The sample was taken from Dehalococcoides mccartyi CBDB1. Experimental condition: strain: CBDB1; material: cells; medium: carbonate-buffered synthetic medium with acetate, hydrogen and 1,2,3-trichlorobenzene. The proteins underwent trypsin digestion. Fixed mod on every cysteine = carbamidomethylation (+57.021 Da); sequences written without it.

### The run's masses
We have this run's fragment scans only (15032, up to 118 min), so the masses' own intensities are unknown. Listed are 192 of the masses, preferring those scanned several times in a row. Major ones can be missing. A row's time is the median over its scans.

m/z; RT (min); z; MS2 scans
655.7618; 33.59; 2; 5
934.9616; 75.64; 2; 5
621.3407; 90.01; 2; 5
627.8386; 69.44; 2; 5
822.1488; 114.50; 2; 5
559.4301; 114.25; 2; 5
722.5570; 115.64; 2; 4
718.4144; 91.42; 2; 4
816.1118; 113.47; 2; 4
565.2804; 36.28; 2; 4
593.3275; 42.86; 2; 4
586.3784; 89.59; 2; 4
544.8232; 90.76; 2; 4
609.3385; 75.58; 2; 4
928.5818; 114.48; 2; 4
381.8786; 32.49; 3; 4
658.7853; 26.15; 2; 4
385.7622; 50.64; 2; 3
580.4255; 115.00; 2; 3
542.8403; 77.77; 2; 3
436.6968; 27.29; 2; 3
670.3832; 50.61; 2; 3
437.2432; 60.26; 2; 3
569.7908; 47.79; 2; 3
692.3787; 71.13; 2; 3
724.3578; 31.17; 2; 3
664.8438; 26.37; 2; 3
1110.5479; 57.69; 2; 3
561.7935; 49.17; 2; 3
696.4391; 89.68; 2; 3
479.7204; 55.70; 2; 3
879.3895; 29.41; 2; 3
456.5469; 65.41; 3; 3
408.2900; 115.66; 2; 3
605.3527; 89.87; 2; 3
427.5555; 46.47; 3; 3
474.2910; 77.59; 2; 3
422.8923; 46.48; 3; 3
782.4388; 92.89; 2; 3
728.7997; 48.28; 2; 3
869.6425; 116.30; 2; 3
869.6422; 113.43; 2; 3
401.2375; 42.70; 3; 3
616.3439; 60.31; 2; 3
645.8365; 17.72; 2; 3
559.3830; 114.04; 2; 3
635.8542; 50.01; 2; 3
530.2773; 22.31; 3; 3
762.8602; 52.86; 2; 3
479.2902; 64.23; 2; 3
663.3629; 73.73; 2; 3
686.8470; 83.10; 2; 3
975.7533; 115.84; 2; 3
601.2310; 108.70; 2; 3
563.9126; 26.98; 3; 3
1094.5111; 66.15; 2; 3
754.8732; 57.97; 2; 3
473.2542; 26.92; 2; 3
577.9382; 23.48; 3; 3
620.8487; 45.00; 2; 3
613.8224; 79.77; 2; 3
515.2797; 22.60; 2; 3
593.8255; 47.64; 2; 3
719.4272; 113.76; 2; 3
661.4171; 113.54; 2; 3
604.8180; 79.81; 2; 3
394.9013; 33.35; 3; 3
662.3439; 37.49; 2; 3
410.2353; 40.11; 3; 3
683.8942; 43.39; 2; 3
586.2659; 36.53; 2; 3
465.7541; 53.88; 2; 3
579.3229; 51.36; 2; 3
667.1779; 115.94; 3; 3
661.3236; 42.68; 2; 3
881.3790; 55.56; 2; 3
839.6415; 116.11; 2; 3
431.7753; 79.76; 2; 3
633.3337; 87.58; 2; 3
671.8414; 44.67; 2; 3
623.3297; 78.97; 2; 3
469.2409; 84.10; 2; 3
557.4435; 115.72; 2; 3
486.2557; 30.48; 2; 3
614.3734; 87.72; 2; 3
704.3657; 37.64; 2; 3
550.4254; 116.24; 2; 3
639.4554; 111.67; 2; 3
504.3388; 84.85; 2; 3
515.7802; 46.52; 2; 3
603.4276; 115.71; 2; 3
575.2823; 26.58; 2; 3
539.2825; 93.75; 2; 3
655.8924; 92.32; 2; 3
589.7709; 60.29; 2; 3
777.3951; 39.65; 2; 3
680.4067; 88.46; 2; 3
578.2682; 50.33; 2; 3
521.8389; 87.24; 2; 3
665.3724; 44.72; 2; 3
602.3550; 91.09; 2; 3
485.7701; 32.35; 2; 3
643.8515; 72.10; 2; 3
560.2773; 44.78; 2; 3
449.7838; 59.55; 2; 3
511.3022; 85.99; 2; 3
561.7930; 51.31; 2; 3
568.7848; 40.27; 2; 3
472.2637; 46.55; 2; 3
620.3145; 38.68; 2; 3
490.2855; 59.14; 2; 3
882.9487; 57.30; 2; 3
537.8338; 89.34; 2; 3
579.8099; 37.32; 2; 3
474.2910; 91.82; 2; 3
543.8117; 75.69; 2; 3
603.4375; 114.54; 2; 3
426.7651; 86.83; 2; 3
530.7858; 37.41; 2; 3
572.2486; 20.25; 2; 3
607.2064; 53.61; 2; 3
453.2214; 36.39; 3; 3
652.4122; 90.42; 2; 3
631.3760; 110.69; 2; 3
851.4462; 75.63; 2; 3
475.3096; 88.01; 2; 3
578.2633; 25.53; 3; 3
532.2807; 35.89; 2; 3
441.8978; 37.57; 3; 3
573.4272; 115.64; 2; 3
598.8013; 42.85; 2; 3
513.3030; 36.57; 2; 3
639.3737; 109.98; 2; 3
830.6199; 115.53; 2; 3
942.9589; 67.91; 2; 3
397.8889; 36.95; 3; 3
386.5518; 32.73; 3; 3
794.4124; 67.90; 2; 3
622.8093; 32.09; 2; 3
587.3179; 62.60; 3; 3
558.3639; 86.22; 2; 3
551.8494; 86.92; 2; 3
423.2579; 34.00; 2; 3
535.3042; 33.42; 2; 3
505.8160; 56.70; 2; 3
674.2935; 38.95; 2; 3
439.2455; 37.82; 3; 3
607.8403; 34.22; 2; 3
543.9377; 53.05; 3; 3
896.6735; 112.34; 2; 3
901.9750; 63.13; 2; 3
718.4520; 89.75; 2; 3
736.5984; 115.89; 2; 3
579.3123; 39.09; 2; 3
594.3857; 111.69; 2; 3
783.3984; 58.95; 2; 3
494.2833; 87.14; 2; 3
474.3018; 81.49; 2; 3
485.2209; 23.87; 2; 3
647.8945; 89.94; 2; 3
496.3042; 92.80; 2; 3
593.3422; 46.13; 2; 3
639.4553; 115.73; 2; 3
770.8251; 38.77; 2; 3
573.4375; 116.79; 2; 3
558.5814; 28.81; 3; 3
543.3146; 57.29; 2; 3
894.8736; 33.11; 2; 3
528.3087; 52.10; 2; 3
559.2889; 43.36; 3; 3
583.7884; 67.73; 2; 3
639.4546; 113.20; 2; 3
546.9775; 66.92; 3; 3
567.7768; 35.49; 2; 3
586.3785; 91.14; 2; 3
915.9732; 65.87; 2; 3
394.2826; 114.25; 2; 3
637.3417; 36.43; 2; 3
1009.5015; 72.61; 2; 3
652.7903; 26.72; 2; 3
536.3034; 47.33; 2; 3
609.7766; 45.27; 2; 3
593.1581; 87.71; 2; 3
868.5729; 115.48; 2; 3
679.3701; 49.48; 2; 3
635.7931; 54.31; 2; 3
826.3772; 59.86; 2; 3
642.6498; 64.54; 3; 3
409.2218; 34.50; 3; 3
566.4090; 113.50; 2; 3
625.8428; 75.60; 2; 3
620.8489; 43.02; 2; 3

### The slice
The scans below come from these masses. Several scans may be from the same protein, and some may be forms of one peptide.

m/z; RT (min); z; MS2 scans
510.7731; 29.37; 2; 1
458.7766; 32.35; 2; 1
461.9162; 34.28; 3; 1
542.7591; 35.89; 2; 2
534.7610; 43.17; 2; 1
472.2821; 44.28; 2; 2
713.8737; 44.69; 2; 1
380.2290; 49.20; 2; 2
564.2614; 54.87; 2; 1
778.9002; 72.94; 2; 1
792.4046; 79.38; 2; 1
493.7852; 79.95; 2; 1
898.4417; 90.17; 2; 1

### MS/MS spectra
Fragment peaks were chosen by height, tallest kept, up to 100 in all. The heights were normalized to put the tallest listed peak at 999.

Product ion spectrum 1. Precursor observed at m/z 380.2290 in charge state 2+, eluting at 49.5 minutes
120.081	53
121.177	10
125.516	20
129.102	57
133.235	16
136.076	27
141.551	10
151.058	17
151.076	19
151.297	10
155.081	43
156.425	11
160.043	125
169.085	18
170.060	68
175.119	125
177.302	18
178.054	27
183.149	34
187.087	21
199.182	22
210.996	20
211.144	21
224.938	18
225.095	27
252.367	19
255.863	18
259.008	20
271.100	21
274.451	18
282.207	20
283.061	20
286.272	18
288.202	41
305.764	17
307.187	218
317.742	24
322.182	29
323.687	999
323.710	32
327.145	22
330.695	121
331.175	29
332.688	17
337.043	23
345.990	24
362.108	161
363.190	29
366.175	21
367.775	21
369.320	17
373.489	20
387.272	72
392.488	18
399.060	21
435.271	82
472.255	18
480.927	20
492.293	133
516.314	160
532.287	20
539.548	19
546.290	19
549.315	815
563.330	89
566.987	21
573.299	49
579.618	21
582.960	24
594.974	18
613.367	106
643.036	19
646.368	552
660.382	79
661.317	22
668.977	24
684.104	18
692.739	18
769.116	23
Best match: IPGGFIR - secure, 99%
Identified fragments: immonium F = 120.081, int(PG) = 155.081, y_1 = 175.119, a_2 = 183.149, b_2 = 211.144, y_2 = 288.202, y_6(2+) = 323.687, y_3 = 435.271, b_5 = 472.255, y_4 = 492.293, y_5-NH3 = 532.287, y_5 = 549.315, y_6 = 646.368

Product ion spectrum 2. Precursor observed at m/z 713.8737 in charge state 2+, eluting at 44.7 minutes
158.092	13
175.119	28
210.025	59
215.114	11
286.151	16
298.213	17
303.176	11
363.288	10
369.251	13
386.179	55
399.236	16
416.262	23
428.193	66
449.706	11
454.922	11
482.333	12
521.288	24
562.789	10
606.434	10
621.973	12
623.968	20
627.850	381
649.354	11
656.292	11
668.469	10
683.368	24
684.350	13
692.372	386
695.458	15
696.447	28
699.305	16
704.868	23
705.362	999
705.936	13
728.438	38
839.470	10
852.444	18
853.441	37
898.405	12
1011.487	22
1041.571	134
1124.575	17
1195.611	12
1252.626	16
Best match: [Carbamyl]-EGRPSEQAILAGR - uncertain, 40%
Identified fragments: y_1-NH3 = 158.092, y_1 = 175.119, y_2-NH3 = 215.114, y_3-NH3 = 286.151, int(AIL) = 298.213, y_3 = 303.176, int(AILA) = 369.251, b_3 = 386.179, y_4-NH3 = 399.236, y_4 = 416.262, b_8(2+) = 449.706, y_10(2+) = 521.288, b_10(2+) = 562.789, y_12(2+) = 627.850, b_6 = 699.305, prec-H2O(2+) = 704.868, prec-NH3(2+) = 705.362, y_7 = 728.438, y_8-H2O = 839.470, b_8 = 898.405, b_9 = 1011.487, y_10 = 1041.571, b_10 = 1124.575, b_11 = 1195.611, b_12 = 1252.626

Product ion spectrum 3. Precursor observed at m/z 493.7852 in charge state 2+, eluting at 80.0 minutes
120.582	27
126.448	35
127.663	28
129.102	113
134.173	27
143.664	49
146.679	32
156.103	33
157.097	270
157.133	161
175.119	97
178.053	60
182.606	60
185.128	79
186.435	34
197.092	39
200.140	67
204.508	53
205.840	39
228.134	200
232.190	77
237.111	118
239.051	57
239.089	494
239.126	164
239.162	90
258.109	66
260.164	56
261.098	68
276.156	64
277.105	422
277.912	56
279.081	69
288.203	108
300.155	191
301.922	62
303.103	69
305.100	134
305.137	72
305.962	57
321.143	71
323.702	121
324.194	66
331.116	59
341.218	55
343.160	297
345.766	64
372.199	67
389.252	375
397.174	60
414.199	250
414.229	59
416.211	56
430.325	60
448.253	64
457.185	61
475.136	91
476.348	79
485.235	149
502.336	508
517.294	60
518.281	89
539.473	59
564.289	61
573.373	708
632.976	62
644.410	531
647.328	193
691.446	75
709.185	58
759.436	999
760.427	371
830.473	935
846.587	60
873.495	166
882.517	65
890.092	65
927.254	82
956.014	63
Best match: [Carbamyl]-LADAAITIR - probable, 90%
Identified fragments: a_1 = 129.102, b_1 = 157.097, int(AI-CO) = 157.133, y_1 = 175.119, int(AI) = 185.128, a_2 = 200.140, b_2 = 228.134, int(ADA) = 258.109, y_2 = 288.203, b_3 = 343.160, y_3 = 389.252, b_4 = 414.199, b_5 = 485.235, y_4 = 502.336, y_5 = 573.373, y_6 = 644.410, y_7 = 759.436, y_8 = 830.473

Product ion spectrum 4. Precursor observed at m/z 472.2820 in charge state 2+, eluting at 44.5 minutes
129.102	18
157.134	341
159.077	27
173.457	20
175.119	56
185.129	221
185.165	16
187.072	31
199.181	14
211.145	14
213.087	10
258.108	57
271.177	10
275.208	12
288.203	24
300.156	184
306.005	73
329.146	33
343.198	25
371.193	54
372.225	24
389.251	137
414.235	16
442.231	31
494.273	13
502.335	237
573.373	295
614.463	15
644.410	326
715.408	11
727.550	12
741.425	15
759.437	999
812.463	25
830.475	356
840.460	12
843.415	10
Relative to scan 3, the neutral mass is about 43.01 Da lighter. Shared peaks include that scan's y_1, y_2, y_3, y_4, y_5, y_6, y_7 and y_8. Moved by the same mass: that scan's b_2 to 185.129, b_3 to 300.156, b_4 to 371.193, b_5 to 442.231.
Best match: LADAAITIR - secure, 99%
Identified fragments: a_2 = 157.134, int(AD-CO) = 159.077, y_1 = 175.119, b_2 = 185.129, int(AD) = 187.072, int(ADA) = 258.108, y_2-NH3 = 271.177, y_2 = 288.203, b_3 = 300.156, int(ADAA) = 329.146, a_4 = 343.198, b_4 = 371.193, y_3-NH3 = 372.225, y_3 = 389.251, a_5 = 414.235, b_5 = 442.231, y_4 = 502.335, y_5 = 573.373, y_6 = 644.410, y_7-H2O = 741.425, y_7 = 759.437, y_8-H2O = 812.463, y_8 = 830.475

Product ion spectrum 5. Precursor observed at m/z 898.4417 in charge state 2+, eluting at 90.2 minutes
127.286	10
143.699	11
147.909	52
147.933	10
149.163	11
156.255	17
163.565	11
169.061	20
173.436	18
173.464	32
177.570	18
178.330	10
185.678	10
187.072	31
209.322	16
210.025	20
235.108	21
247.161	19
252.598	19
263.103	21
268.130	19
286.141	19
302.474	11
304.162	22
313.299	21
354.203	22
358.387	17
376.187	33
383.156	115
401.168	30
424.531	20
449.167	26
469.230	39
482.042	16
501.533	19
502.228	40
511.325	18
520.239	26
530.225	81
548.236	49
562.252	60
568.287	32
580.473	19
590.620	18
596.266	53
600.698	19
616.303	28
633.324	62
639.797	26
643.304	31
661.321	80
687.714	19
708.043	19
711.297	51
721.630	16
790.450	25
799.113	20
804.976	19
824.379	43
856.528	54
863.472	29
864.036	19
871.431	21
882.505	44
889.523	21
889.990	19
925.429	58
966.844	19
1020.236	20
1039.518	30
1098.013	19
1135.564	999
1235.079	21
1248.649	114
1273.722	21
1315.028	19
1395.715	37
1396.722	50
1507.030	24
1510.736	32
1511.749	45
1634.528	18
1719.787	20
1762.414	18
Best match: EGVDFLPLTIDYEER - secure, 99%
Identified fragments: b_2-H2O = 169.061, b_2 = 187.072, int(DF-CO) = 235.108, int(DF) = 263.103, b_3-H2O = 268.130, b_3 = 286.141, y_2 = 304.162, int(DFL) = 376.187, b_4-H2O = 383.156, b_4 = 401.168, a_5 = 520.239, b_5-H2O = 530.225, b_5 = 548.236, y_9(2+) = 568.287, y_4 = 596.266, a_6 = 633.324, b_6-H2O = 643.304, b_6 = 661.321, y_5 = 711.297, y_6 = 824.379, y_7 = 925.429, y_9 = 1135.564, y_10 = 1248.649, y_11 = 1395.715, y_11 M+1 = 1396.722, y_12 = 1510.736, y_12 M+1 = 1511.749

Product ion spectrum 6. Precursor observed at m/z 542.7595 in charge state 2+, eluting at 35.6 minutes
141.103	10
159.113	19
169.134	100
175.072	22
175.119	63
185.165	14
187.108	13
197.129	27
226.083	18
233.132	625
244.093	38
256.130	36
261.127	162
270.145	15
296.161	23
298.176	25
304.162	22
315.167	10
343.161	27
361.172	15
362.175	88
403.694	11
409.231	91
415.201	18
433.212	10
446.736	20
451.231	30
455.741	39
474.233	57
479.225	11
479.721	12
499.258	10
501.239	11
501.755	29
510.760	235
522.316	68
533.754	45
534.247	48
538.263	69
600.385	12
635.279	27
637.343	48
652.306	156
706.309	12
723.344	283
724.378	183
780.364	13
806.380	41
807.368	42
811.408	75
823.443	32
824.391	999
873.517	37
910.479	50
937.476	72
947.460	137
Best match: M[Oxidation]ITANSFER - secure, 99%
Identified fragments: y_1 = 175.119, b_2-CH4SO = 197.129, a_2 = 233.132, b_2 = 261.127, b_3-CH4SO = 298.176, y_2 = 304.162, b_3 = 362.175, y_7-H2O(2+) = 403.694, b_4-H2O = 415.201, b_4 = 433.212, y_3 = 451.231, prec-CH4SO(2+) = 510.760, prec-H2O(2+) = 533.754, prec-NH3(2+) = 534.247, y_4 = 538.263, y_5-NH3 = 635.279, y_5 = 652.306, y_6 = 723.344, y_7-H2O = 806.380, y_7-NH3 = 807.368, y_7 = 824.391, y_8 = 937.476

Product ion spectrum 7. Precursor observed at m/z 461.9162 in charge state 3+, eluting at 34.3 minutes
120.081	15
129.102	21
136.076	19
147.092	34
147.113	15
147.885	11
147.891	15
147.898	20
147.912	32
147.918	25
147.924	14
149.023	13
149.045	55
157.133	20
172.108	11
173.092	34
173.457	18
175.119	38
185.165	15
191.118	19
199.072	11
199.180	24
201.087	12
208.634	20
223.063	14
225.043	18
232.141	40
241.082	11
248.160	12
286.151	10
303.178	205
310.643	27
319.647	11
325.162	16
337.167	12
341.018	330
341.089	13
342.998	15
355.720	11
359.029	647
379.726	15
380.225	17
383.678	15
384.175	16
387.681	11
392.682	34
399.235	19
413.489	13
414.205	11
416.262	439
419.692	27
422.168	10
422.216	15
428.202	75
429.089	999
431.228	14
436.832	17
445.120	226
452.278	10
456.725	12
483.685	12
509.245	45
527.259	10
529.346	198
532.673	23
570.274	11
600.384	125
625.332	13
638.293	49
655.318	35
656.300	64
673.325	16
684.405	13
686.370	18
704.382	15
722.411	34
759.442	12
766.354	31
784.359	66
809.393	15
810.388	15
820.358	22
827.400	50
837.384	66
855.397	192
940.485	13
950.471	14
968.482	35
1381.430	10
Best match: EGRPSEQAILAGR - secure, 99%
Identified fragments: y_1 = 175.119, y_4(2+) = 208.634, y_2 = 232.141, y_3-NH3 = 286.151, y_3 = 303.178, b_6-H2O(2+) = 319.647, b_3-H2O = 325.162, b_7-H2O(2+) = 383.678, b_7(2+) = 392.682, y_4-NH3 = 399.235, y_4 = 416.262, b_8-NH3(2+) = 419.692, b_4-H2O = 422.216, b_8(2+) = 428.202, b_5-H2O = 509.245, b_5 = 527.259, y_5 = 529.346, y_6 = 600.384, b_6-H2O = 638.293, b_6 = 656.300, b_7-H2O = 766.354, b_7 = 784.359, a_8 = 827.400, b_8-H2O = 837.384, b_8 = 855.397, a_9 = 940.485, b_9-H2O = 950.471, b_9 = 968.482

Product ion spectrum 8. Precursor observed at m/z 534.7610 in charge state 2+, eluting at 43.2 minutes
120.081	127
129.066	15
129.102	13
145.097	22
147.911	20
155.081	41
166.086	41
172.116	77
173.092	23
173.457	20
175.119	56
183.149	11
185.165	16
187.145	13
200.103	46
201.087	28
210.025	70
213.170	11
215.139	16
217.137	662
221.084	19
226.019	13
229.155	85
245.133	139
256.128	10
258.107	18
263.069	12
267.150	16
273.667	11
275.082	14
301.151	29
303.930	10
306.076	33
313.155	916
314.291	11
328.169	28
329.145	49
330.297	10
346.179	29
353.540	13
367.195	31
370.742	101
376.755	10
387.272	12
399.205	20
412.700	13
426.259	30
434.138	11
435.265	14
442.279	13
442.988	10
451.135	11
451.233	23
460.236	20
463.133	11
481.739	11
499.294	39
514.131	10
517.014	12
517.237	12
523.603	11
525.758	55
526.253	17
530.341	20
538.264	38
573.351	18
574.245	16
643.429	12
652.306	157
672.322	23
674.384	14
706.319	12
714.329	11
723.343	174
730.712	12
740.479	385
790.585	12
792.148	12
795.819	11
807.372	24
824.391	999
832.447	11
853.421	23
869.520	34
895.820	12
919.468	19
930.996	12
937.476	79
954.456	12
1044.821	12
Against scan 6, this peptide measures about 16.00 Da lighter. Shared peaks include scan 6's y_1, y_3, y_4, y_5, y_6, y_7 and y_8. Shifted by that mass: that scan's b_2 to 245.133, b_3 to 346.179.
Best match: MITANSFER - secure, 99%
Identified fragments: immonium F = 120.081, int(TA-CO) = 145.097, int(TA-H2O) = 155.081, int(TA) = 173.092, y_1 = 175.119, int(IT-CO) = 187.145, int(IT) = 215.139, a_2 = 217.137, b_2 = 245.133, b_3-H2O = 328.169, b_3 = 346.179, b_4-H2O = 399.205, y_7(2+) = 412.700, y_3 = 451.233, y_8-H2O(2+) = 460.236, prec-H2O(2+) = 525.758, prec-NH3(2+) = 526.253, y_4 = 538.264, y_5 = 652.306, y_6-NH3 = 706.319, y_6 = 723.343, y_7-NH3 = 807.372, y_7 = 824.391, y_8-H2O = 919.468, y_8 = 937.476

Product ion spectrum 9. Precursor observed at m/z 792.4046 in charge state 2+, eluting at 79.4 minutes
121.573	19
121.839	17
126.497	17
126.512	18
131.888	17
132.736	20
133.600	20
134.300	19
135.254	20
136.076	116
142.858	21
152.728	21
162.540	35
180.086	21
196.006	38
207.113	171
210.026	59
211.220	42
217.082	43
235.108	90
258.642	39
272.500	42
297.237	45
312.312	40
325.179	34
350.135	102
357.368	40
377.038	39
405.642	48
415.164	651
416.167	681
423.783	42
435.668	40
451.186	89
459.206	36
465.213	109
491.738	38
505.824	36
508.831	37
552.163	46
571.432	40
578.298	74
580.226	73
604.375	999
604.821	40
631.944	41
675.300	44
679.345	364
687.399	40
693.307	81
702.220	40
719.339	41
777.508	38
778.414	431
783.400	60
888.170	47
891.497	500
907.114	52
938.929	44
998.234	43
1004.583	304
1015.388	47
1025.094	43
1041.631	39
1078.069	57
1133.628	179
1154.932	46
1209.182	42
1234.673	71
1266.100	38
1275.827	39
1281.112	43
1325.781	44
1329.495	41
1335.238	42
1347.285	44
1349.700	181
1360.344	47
Best match: YADTELLVTLCSAK - secure, 99%
Identified fragments: immonium Y = 136.076, a_2 = 207.113, int(DT) = 217.082, b_2 = 235.108, b_3 = 350.135, b_4 = 451.186, int(DTEL) = 459.206, y_4 = 465.213, y_5 = 578.298, b_5 = 580.226, b_6-H2O = 675.300, y_6 = 679.345, b_6 = 693.307, y_7 = 778.414, prec-H2O(2+) = 783.400, y_8 = 891.497, y_9 = 1004.583, y_10 = 1133.628, y_11 = 1234.673, y_12 = 1349.700

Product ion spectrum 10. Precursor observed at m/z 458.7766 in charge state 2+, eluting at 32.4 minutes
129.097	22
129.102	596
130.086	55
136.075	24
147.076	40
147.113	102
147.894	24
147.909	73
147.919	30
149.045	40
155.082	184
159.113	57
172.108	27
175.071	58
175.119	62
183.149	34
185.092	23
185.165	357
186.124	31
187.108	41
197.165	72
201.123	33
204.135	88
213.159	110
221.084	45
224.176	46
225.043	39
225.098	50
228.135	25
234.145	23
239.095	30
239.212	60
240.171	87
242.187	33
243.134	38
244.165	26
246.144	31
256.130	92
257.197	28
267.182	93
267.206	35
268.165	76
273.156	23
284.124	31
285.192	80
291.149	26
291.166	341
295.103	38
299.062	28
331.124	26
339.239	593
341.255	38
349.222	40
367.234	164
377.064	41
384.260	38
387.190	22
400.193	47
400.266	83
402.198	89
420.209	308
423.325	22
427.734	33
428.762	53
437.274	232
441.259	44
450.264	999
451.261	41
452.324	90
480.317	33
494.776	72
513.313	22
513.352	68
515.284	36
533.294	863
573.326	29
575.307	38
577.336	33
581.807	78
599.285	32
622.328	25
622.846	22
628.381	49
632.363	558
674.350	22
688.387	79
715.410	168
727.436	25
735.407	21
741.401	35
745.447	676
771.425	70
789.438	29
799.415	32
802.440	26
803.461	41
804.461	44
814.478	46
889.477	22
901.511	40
Best match: [Carbamyl]-KLVIESGK - probable, 90%
Identified fragments: y_1-H2O = 129.102, y_1-NH3 = 130.086, y_1 = 147.113, b_1 = 172.108, int(LV-CO) = 185.165, y_2-H2O = 186.124, y_2-NH3 = 187.108, y_2 = 204.135, int(LV) = 213.159, b_4-H2O(2+) = 240.171, int(IE) = 243.134, a_2 = 257.197, b_2-H2O = 267.182, b_2-NH3 = 268.165, y_3-H2O = 273.156, b_2 = 285.192, y_3 = 291.166, b_3-NH3 = 367.234, b_3 = 384.260, int(IESG) = 387.190, y_4-H2O = 402.198, y_4 = 420.209, prec-NH3(2+) = 450.264, b_4-NH3 = 480.317, y_5-H2O = 515.284, y_5 = 533.294, y_6 = 632.363, y_7-H2O = 727.436, y_7 = 745.447

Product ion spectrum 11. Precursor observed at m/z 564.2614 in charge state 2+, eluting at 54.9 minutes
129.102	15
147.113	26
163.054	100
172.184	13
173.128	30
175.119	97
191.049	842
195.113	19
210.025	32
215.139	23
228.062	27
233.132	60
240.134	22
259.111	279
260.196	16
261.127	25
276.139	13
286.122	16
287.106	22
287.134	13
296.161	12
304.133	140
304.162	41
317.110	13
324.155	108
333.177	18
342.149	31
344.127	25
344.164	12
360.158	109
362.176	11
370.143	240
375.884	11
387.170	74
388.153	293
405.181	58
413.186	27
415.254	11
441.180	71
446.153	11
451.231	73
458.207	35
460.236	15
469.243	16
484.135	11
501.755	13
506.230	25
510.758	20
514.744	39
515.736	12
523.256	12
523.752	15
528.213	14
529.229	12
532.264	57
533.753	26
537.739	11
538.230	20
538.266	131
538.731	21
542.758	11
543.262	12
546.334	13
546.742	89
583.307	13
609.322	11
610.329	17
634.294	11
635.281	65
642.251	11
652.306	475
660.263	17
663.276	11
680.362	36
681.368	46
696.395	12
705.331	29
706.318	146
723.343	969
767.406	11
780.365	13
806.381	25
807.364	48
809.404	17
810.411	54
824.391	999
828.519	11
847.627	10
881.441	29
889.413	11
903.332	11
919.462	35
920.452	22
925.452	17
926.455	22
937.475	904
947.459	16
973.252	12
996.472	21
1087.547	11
Compared with scan 6, this peptide measures about 43.00 Da heavier. The peaks in common include scan 6's y_1, y_2, y_3, y_4, y_5, y_6, y_7 and y_8. Shifted by that mass: scan 6's b_2 to 304.133, b_3 to 405.181.
Best match: [Carbamyl]-M[Oxidation]ITANSFER - probable, 90%
Identified fragments: a_1 = 163.054, y_1 = 175.119, b_1 = 191.049, int(IT) = 215.139, b_2-CH4SO = 240.134, a_2 = 276.139, b_2-H2O = 286.122, y_2-NH3 = 287.134, b_2 = 304.133, y_2 = 304.162, y_6(2+) = 362.176, b_3-H2O = 387.170, b_3 = 405.181, y_3 = 451.231, b_4-H2O = 458.207, y_8-H2O(2+) = 460.236, y_8(2+) = 469.243, prec-CH4SO(2+) = 532.264, y_4 = 538.266, y_5-H2O = 634.294, y_5-NH3 = 635.281, y_5 = 652.306, b_6-NH3 = 660.263, y_6-H2O = 705.331, y_6-NH3 = 706.318, y_6 = 723.343, y_7-H2O = 806.381, y_7-NH3 = 807.364, y_7 = 824.391, y_8-H2O = 919.462, y_8-NH3 = 920.452, y_8 = 937.475

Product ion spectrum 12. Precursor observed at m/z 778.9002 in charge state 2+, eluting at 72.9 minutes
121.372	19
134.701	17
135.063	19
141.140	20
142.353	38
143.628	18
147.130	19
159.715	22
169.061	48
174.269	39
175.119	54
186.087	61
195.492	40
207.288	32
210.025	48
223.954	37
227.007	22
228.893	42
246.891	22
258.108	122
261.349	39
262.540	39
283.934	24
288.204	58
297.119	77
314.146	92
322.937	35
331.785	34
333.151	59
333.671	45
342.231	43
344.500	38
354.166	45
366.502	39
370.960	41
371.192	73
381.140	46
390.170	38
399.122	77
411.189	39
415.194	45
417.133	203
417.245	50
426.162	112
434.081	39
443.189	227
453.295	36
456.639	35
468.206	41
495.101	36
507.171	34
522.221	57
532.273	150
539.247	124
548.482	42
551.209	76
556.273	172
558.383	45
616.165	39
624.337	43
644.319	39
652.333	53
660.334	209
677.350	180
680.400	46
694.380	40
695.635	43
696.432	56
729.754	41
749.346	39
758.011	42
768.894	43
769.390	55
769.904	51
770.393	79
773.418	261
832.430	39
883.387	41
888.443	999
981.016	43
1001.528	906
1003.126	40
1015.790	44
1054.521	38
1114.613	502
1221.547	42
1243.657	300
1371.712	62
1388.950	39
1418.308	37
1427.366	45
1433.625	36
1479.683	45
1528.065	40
Best match: ANQELIDLQDEIR - secure, 99%
Identified fragments: b_2-NH3 = 169.061, y_1 = 175.119, b_2 = 186.087, int(QE) = 258.108, y_2 = 288.204, b_3-NH3 = 297.119, b_3 = 314.146, int(QEL) = 371.192, a_4 = 415.194, y_3 = 417.245, b_4-NH3 = 426.162, b_4 = 443.189, y_4 = 532.273, b_5-NH3 = 539.247, b_5 = 556.273, b_6-NH3 = 652.333, y_5 = 660.334, y_11-H2O(2+) = 677.350, prec-NH3(2+) = 770.393, y_6 = 773.418, y_7 = 888.443, y_8 = 1001.528, y_9 = 1114.613, y_10 = 1243.657, y_11 = 1371.712

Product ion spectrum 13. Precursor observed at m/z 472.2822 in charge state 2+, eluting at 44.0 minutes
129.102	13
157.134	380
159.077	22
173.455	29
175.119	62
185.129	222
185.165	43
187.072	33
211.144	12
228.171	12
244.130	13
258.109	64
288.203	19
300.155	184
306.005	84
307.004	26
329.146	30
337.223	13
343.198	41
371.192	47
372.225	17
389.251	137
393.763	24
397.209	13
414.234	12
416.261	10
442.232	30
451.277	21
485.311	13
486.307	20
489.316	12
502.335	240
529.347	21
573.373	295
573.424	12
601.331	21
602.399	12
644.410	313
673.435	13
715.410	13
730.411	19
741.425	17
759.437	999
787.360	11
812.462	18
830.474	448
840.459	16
The same precursor as scan 4. The peaks in common include scan 4's y_1, y_2, y_3, y_4, y_5, y_6, y_7 and y_8.
Best match: LADAAITIR - secure, 99%
Identified fragments: a_2 = 157.134, int(AD-CO) = 159.077, y_1 = 175.119, b_2 = 185.129, int(AD) = 187.072, int(ADA) = 258.109, y_2 = 288.203, b_3 = 300.155, int(ADAA) = 329.146, a_4 = 343.198, b_4 = 371.192, y_3-NH3 = 372.225, y_3 = 389.251, a_5 = 414.234, b_5 = 442.232, y_4-NH3 = 485.311, y_4 = 502.335, y_5 = 573.373, y_6 = 644.410, y_7-H2O = 741.425, y_7 = 759.437, y_8-H2O = 812.462, y_8 = 830.474

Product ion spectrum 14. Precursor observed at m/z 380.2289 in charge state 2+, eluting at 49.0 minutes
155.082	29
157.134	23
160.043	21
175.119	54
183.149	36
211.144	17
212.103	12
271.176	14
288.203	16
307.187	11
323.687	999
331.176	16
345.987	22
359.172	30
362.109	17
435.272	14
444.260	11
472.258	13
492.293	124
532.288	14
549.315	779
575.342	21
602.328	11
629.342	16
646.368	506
The same precursor as scan 1. The peaks in common include scan 1's b_5, y_1, y_2, y_3, y_4, y_5, y_6 and y_6(2+).
Best match: IPGGFIR - secure, 99%
Identified fragments: int(PG) = 155.082, y_1 = 175.119, a_2 = 183.149, b_2 = 211.144, int(PGG) = 212.103, y_2-NH3 = 271.176, y_2 = 288.203, y_6(2+) = 323.687, int(PGGF) = 359.172, y_3 = 435.272, a_5 = 444.260, b_5 = 472.258, y_4 = 492.293, y_5-NH3 = 532.288, y_5 = 549.315, y_6-NH3 = 629.342, y_6 = 646.368

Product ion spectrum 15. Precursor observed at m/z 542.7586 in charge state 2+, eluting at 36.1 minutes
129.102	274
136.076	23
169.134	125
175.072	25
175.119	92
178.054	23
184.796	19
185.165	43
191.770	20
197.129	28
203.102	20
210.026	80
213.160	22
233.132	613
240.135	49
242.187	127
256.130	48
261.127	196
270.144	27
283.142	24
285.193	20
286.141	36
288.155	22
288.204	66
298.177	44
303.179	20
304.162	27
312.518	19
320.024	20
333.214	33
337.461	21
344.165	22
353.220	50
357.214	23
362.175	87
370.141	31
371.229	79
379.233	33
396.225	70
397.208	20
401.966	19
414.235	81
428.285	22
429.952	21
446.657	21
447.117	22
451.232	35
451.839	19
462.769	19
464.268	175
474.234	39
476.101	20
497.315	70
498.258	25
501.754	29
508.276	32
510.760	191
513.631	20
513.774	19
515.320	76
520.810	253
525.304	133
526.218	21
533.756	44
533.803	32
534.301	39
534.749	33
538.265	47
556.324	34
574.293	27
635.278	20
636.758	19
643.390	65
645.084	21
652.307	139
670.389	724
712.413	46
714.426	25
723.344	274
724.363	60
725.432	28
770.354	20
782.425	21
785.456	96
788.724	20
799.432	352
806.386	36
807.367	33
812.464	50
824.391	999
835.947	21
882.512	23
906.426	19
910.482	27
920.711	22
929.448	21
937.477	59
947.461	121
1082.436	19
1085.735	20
Same precursor as scan 6. The peaks in common include scan 6's y_1, y_2, y_3, y_4, y_5, y_6, y_7 and y_8.
Best match: M[Oxidation]ITANSFER - secure, 99%
Identified fragments: y_1 = 175.119, b_2-CH4SO = 197.129, a_2 = 233.132, b_2 = 261.127, b_3-CH4SO = 298.177, y_2 = 304.162, b_3-H2O = 344.165, b_3 = 362.175, y_3 = 451.232, prec-CH4SO(2+) = 510.760, prec-H2O(2+) = 533.756, y_4 = 538.265, y_5-NH3 = 635.278, y_5 = 652.307, y_6 = 723.344, y_7-H2O = 806.386, y_7-NH3 = 807.367, y_7 = 824.391, y_8 = 937.477

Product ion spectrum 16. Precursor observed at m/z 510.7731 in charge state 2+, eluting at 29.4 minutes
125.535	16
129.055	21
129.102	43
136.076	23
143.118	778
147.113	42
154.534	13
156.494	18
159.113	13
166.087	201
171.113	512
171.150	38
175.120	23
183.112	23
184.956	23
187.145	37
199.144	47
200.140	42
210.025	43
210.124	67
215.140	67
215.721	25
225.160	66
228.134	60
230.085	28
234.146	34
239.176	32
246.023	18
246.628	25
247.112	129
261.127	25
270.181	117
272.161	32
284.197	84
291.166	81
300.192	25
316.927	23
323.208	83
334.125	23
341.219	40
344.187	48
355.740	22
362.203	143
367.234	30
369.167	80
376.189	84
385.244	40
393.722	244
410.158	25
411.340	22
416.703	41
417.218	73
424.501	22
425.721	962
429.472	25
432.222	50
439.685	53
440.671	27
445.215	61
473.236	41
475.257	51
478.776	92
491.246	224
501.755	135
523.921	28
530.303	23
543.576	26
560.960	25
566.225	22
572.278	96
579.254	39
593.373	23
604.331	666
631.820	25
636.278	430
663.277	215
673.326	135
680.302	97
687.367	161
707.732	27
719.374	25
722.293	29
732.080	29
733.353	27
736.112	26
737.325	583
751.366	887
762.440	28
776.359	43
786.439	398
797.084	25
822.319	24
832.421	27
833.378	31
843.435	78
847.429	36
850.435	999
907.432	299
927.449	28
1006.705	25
Best match: AVVM[Oxidation]IEAGSK - secure, 99%
Identified fragments: y_1-H2O = 129.102, a_2 = 143.118, y_1 = 147.113, b_2 = 171.113, int(VV-CO) = 171.150, int(VV) = 199.144, y_2 = 234.146, int(VM[Oxidation]) = 247.112, int(M[Oxidation]I) = 261.127, b_3 = 270.181, y_3 = 291.166, y_7-CH4SO(2+) = 344.187, y_4 = 362.203, y_7(2+) = 376.189, y_8-CH4SO(2+) = 393.722, b_4 = 417.218, y_8(2+) = 425.721, y_5-H2O = 473.236, y_9(2+) = 475.257, prec-CH4SO(2+) = 478.776, y_5 = 491.246, b_5 = 530.303, y_6 = 604.331, y_7-CH4SO = 687.367, y_7-H2O = 733.353, y_7 = 751.366, y_8-CH4SO = 786.439, y_8-H2O = 832.421, y_8 = 850.435
Likely interfering peptide: LGLTGM[Oxidation]QER, 2+, precursor 510.76. Ions: y_1 = 175.120, b_3 = 284.197, b_4 = 385.244, y_3 = 432.222, y_4 = 579.254, y_5 = 636.278, y_6 = 737.325, y_8 = 907.432

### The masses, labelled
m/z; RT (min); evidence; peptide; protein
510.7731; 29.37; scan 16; AVVM[Oxidation]IEAGSK; pnp
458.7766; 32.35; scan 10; [Carbamyl]-KLVIESGK; pnp
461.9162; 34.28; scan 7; EGRPSEQAILAGR; pnp
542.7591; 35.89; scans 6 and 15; M[Oxidation]ITANSFER; pnp
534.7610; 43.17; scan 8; MITANSFER; pnp
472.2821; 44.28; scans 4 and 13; LADAAITIR; pnp
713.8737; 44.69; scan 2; [Carbamyl]-EGRPSEQAILAGR (only a guess); pnp, if the peptide is right
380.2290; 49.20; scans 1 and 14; IPGGFIR; pnp
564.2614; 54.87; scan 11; [Carbamyl]-M[Oxidation]ITANSFER; pnp
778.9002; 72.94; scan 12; ANQELIDLQDEIR; pnp
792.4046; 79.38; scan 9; YADTELLVTLCSAK; pnp
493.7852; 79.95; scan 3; [Carbamyl]-LADAAITIR; pnp
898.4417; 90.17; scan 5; EGVDFLPLTIDYEER; pnp

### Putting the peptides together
- Scans 1, 3, 4, 5, 6, 7, 8, 9, 10, 11, 12, 13, 14, 15 and 16: 9 peptides of Polyribonucleotide nucleotidyltransferase (pnp, Q3ZXV6). These scans cover residues 1-9, 15-22, 26-48, 52-66, 73-79, 81-93, 185-194 and 211-223 of its 720 residues. Scan 2 may belong here too.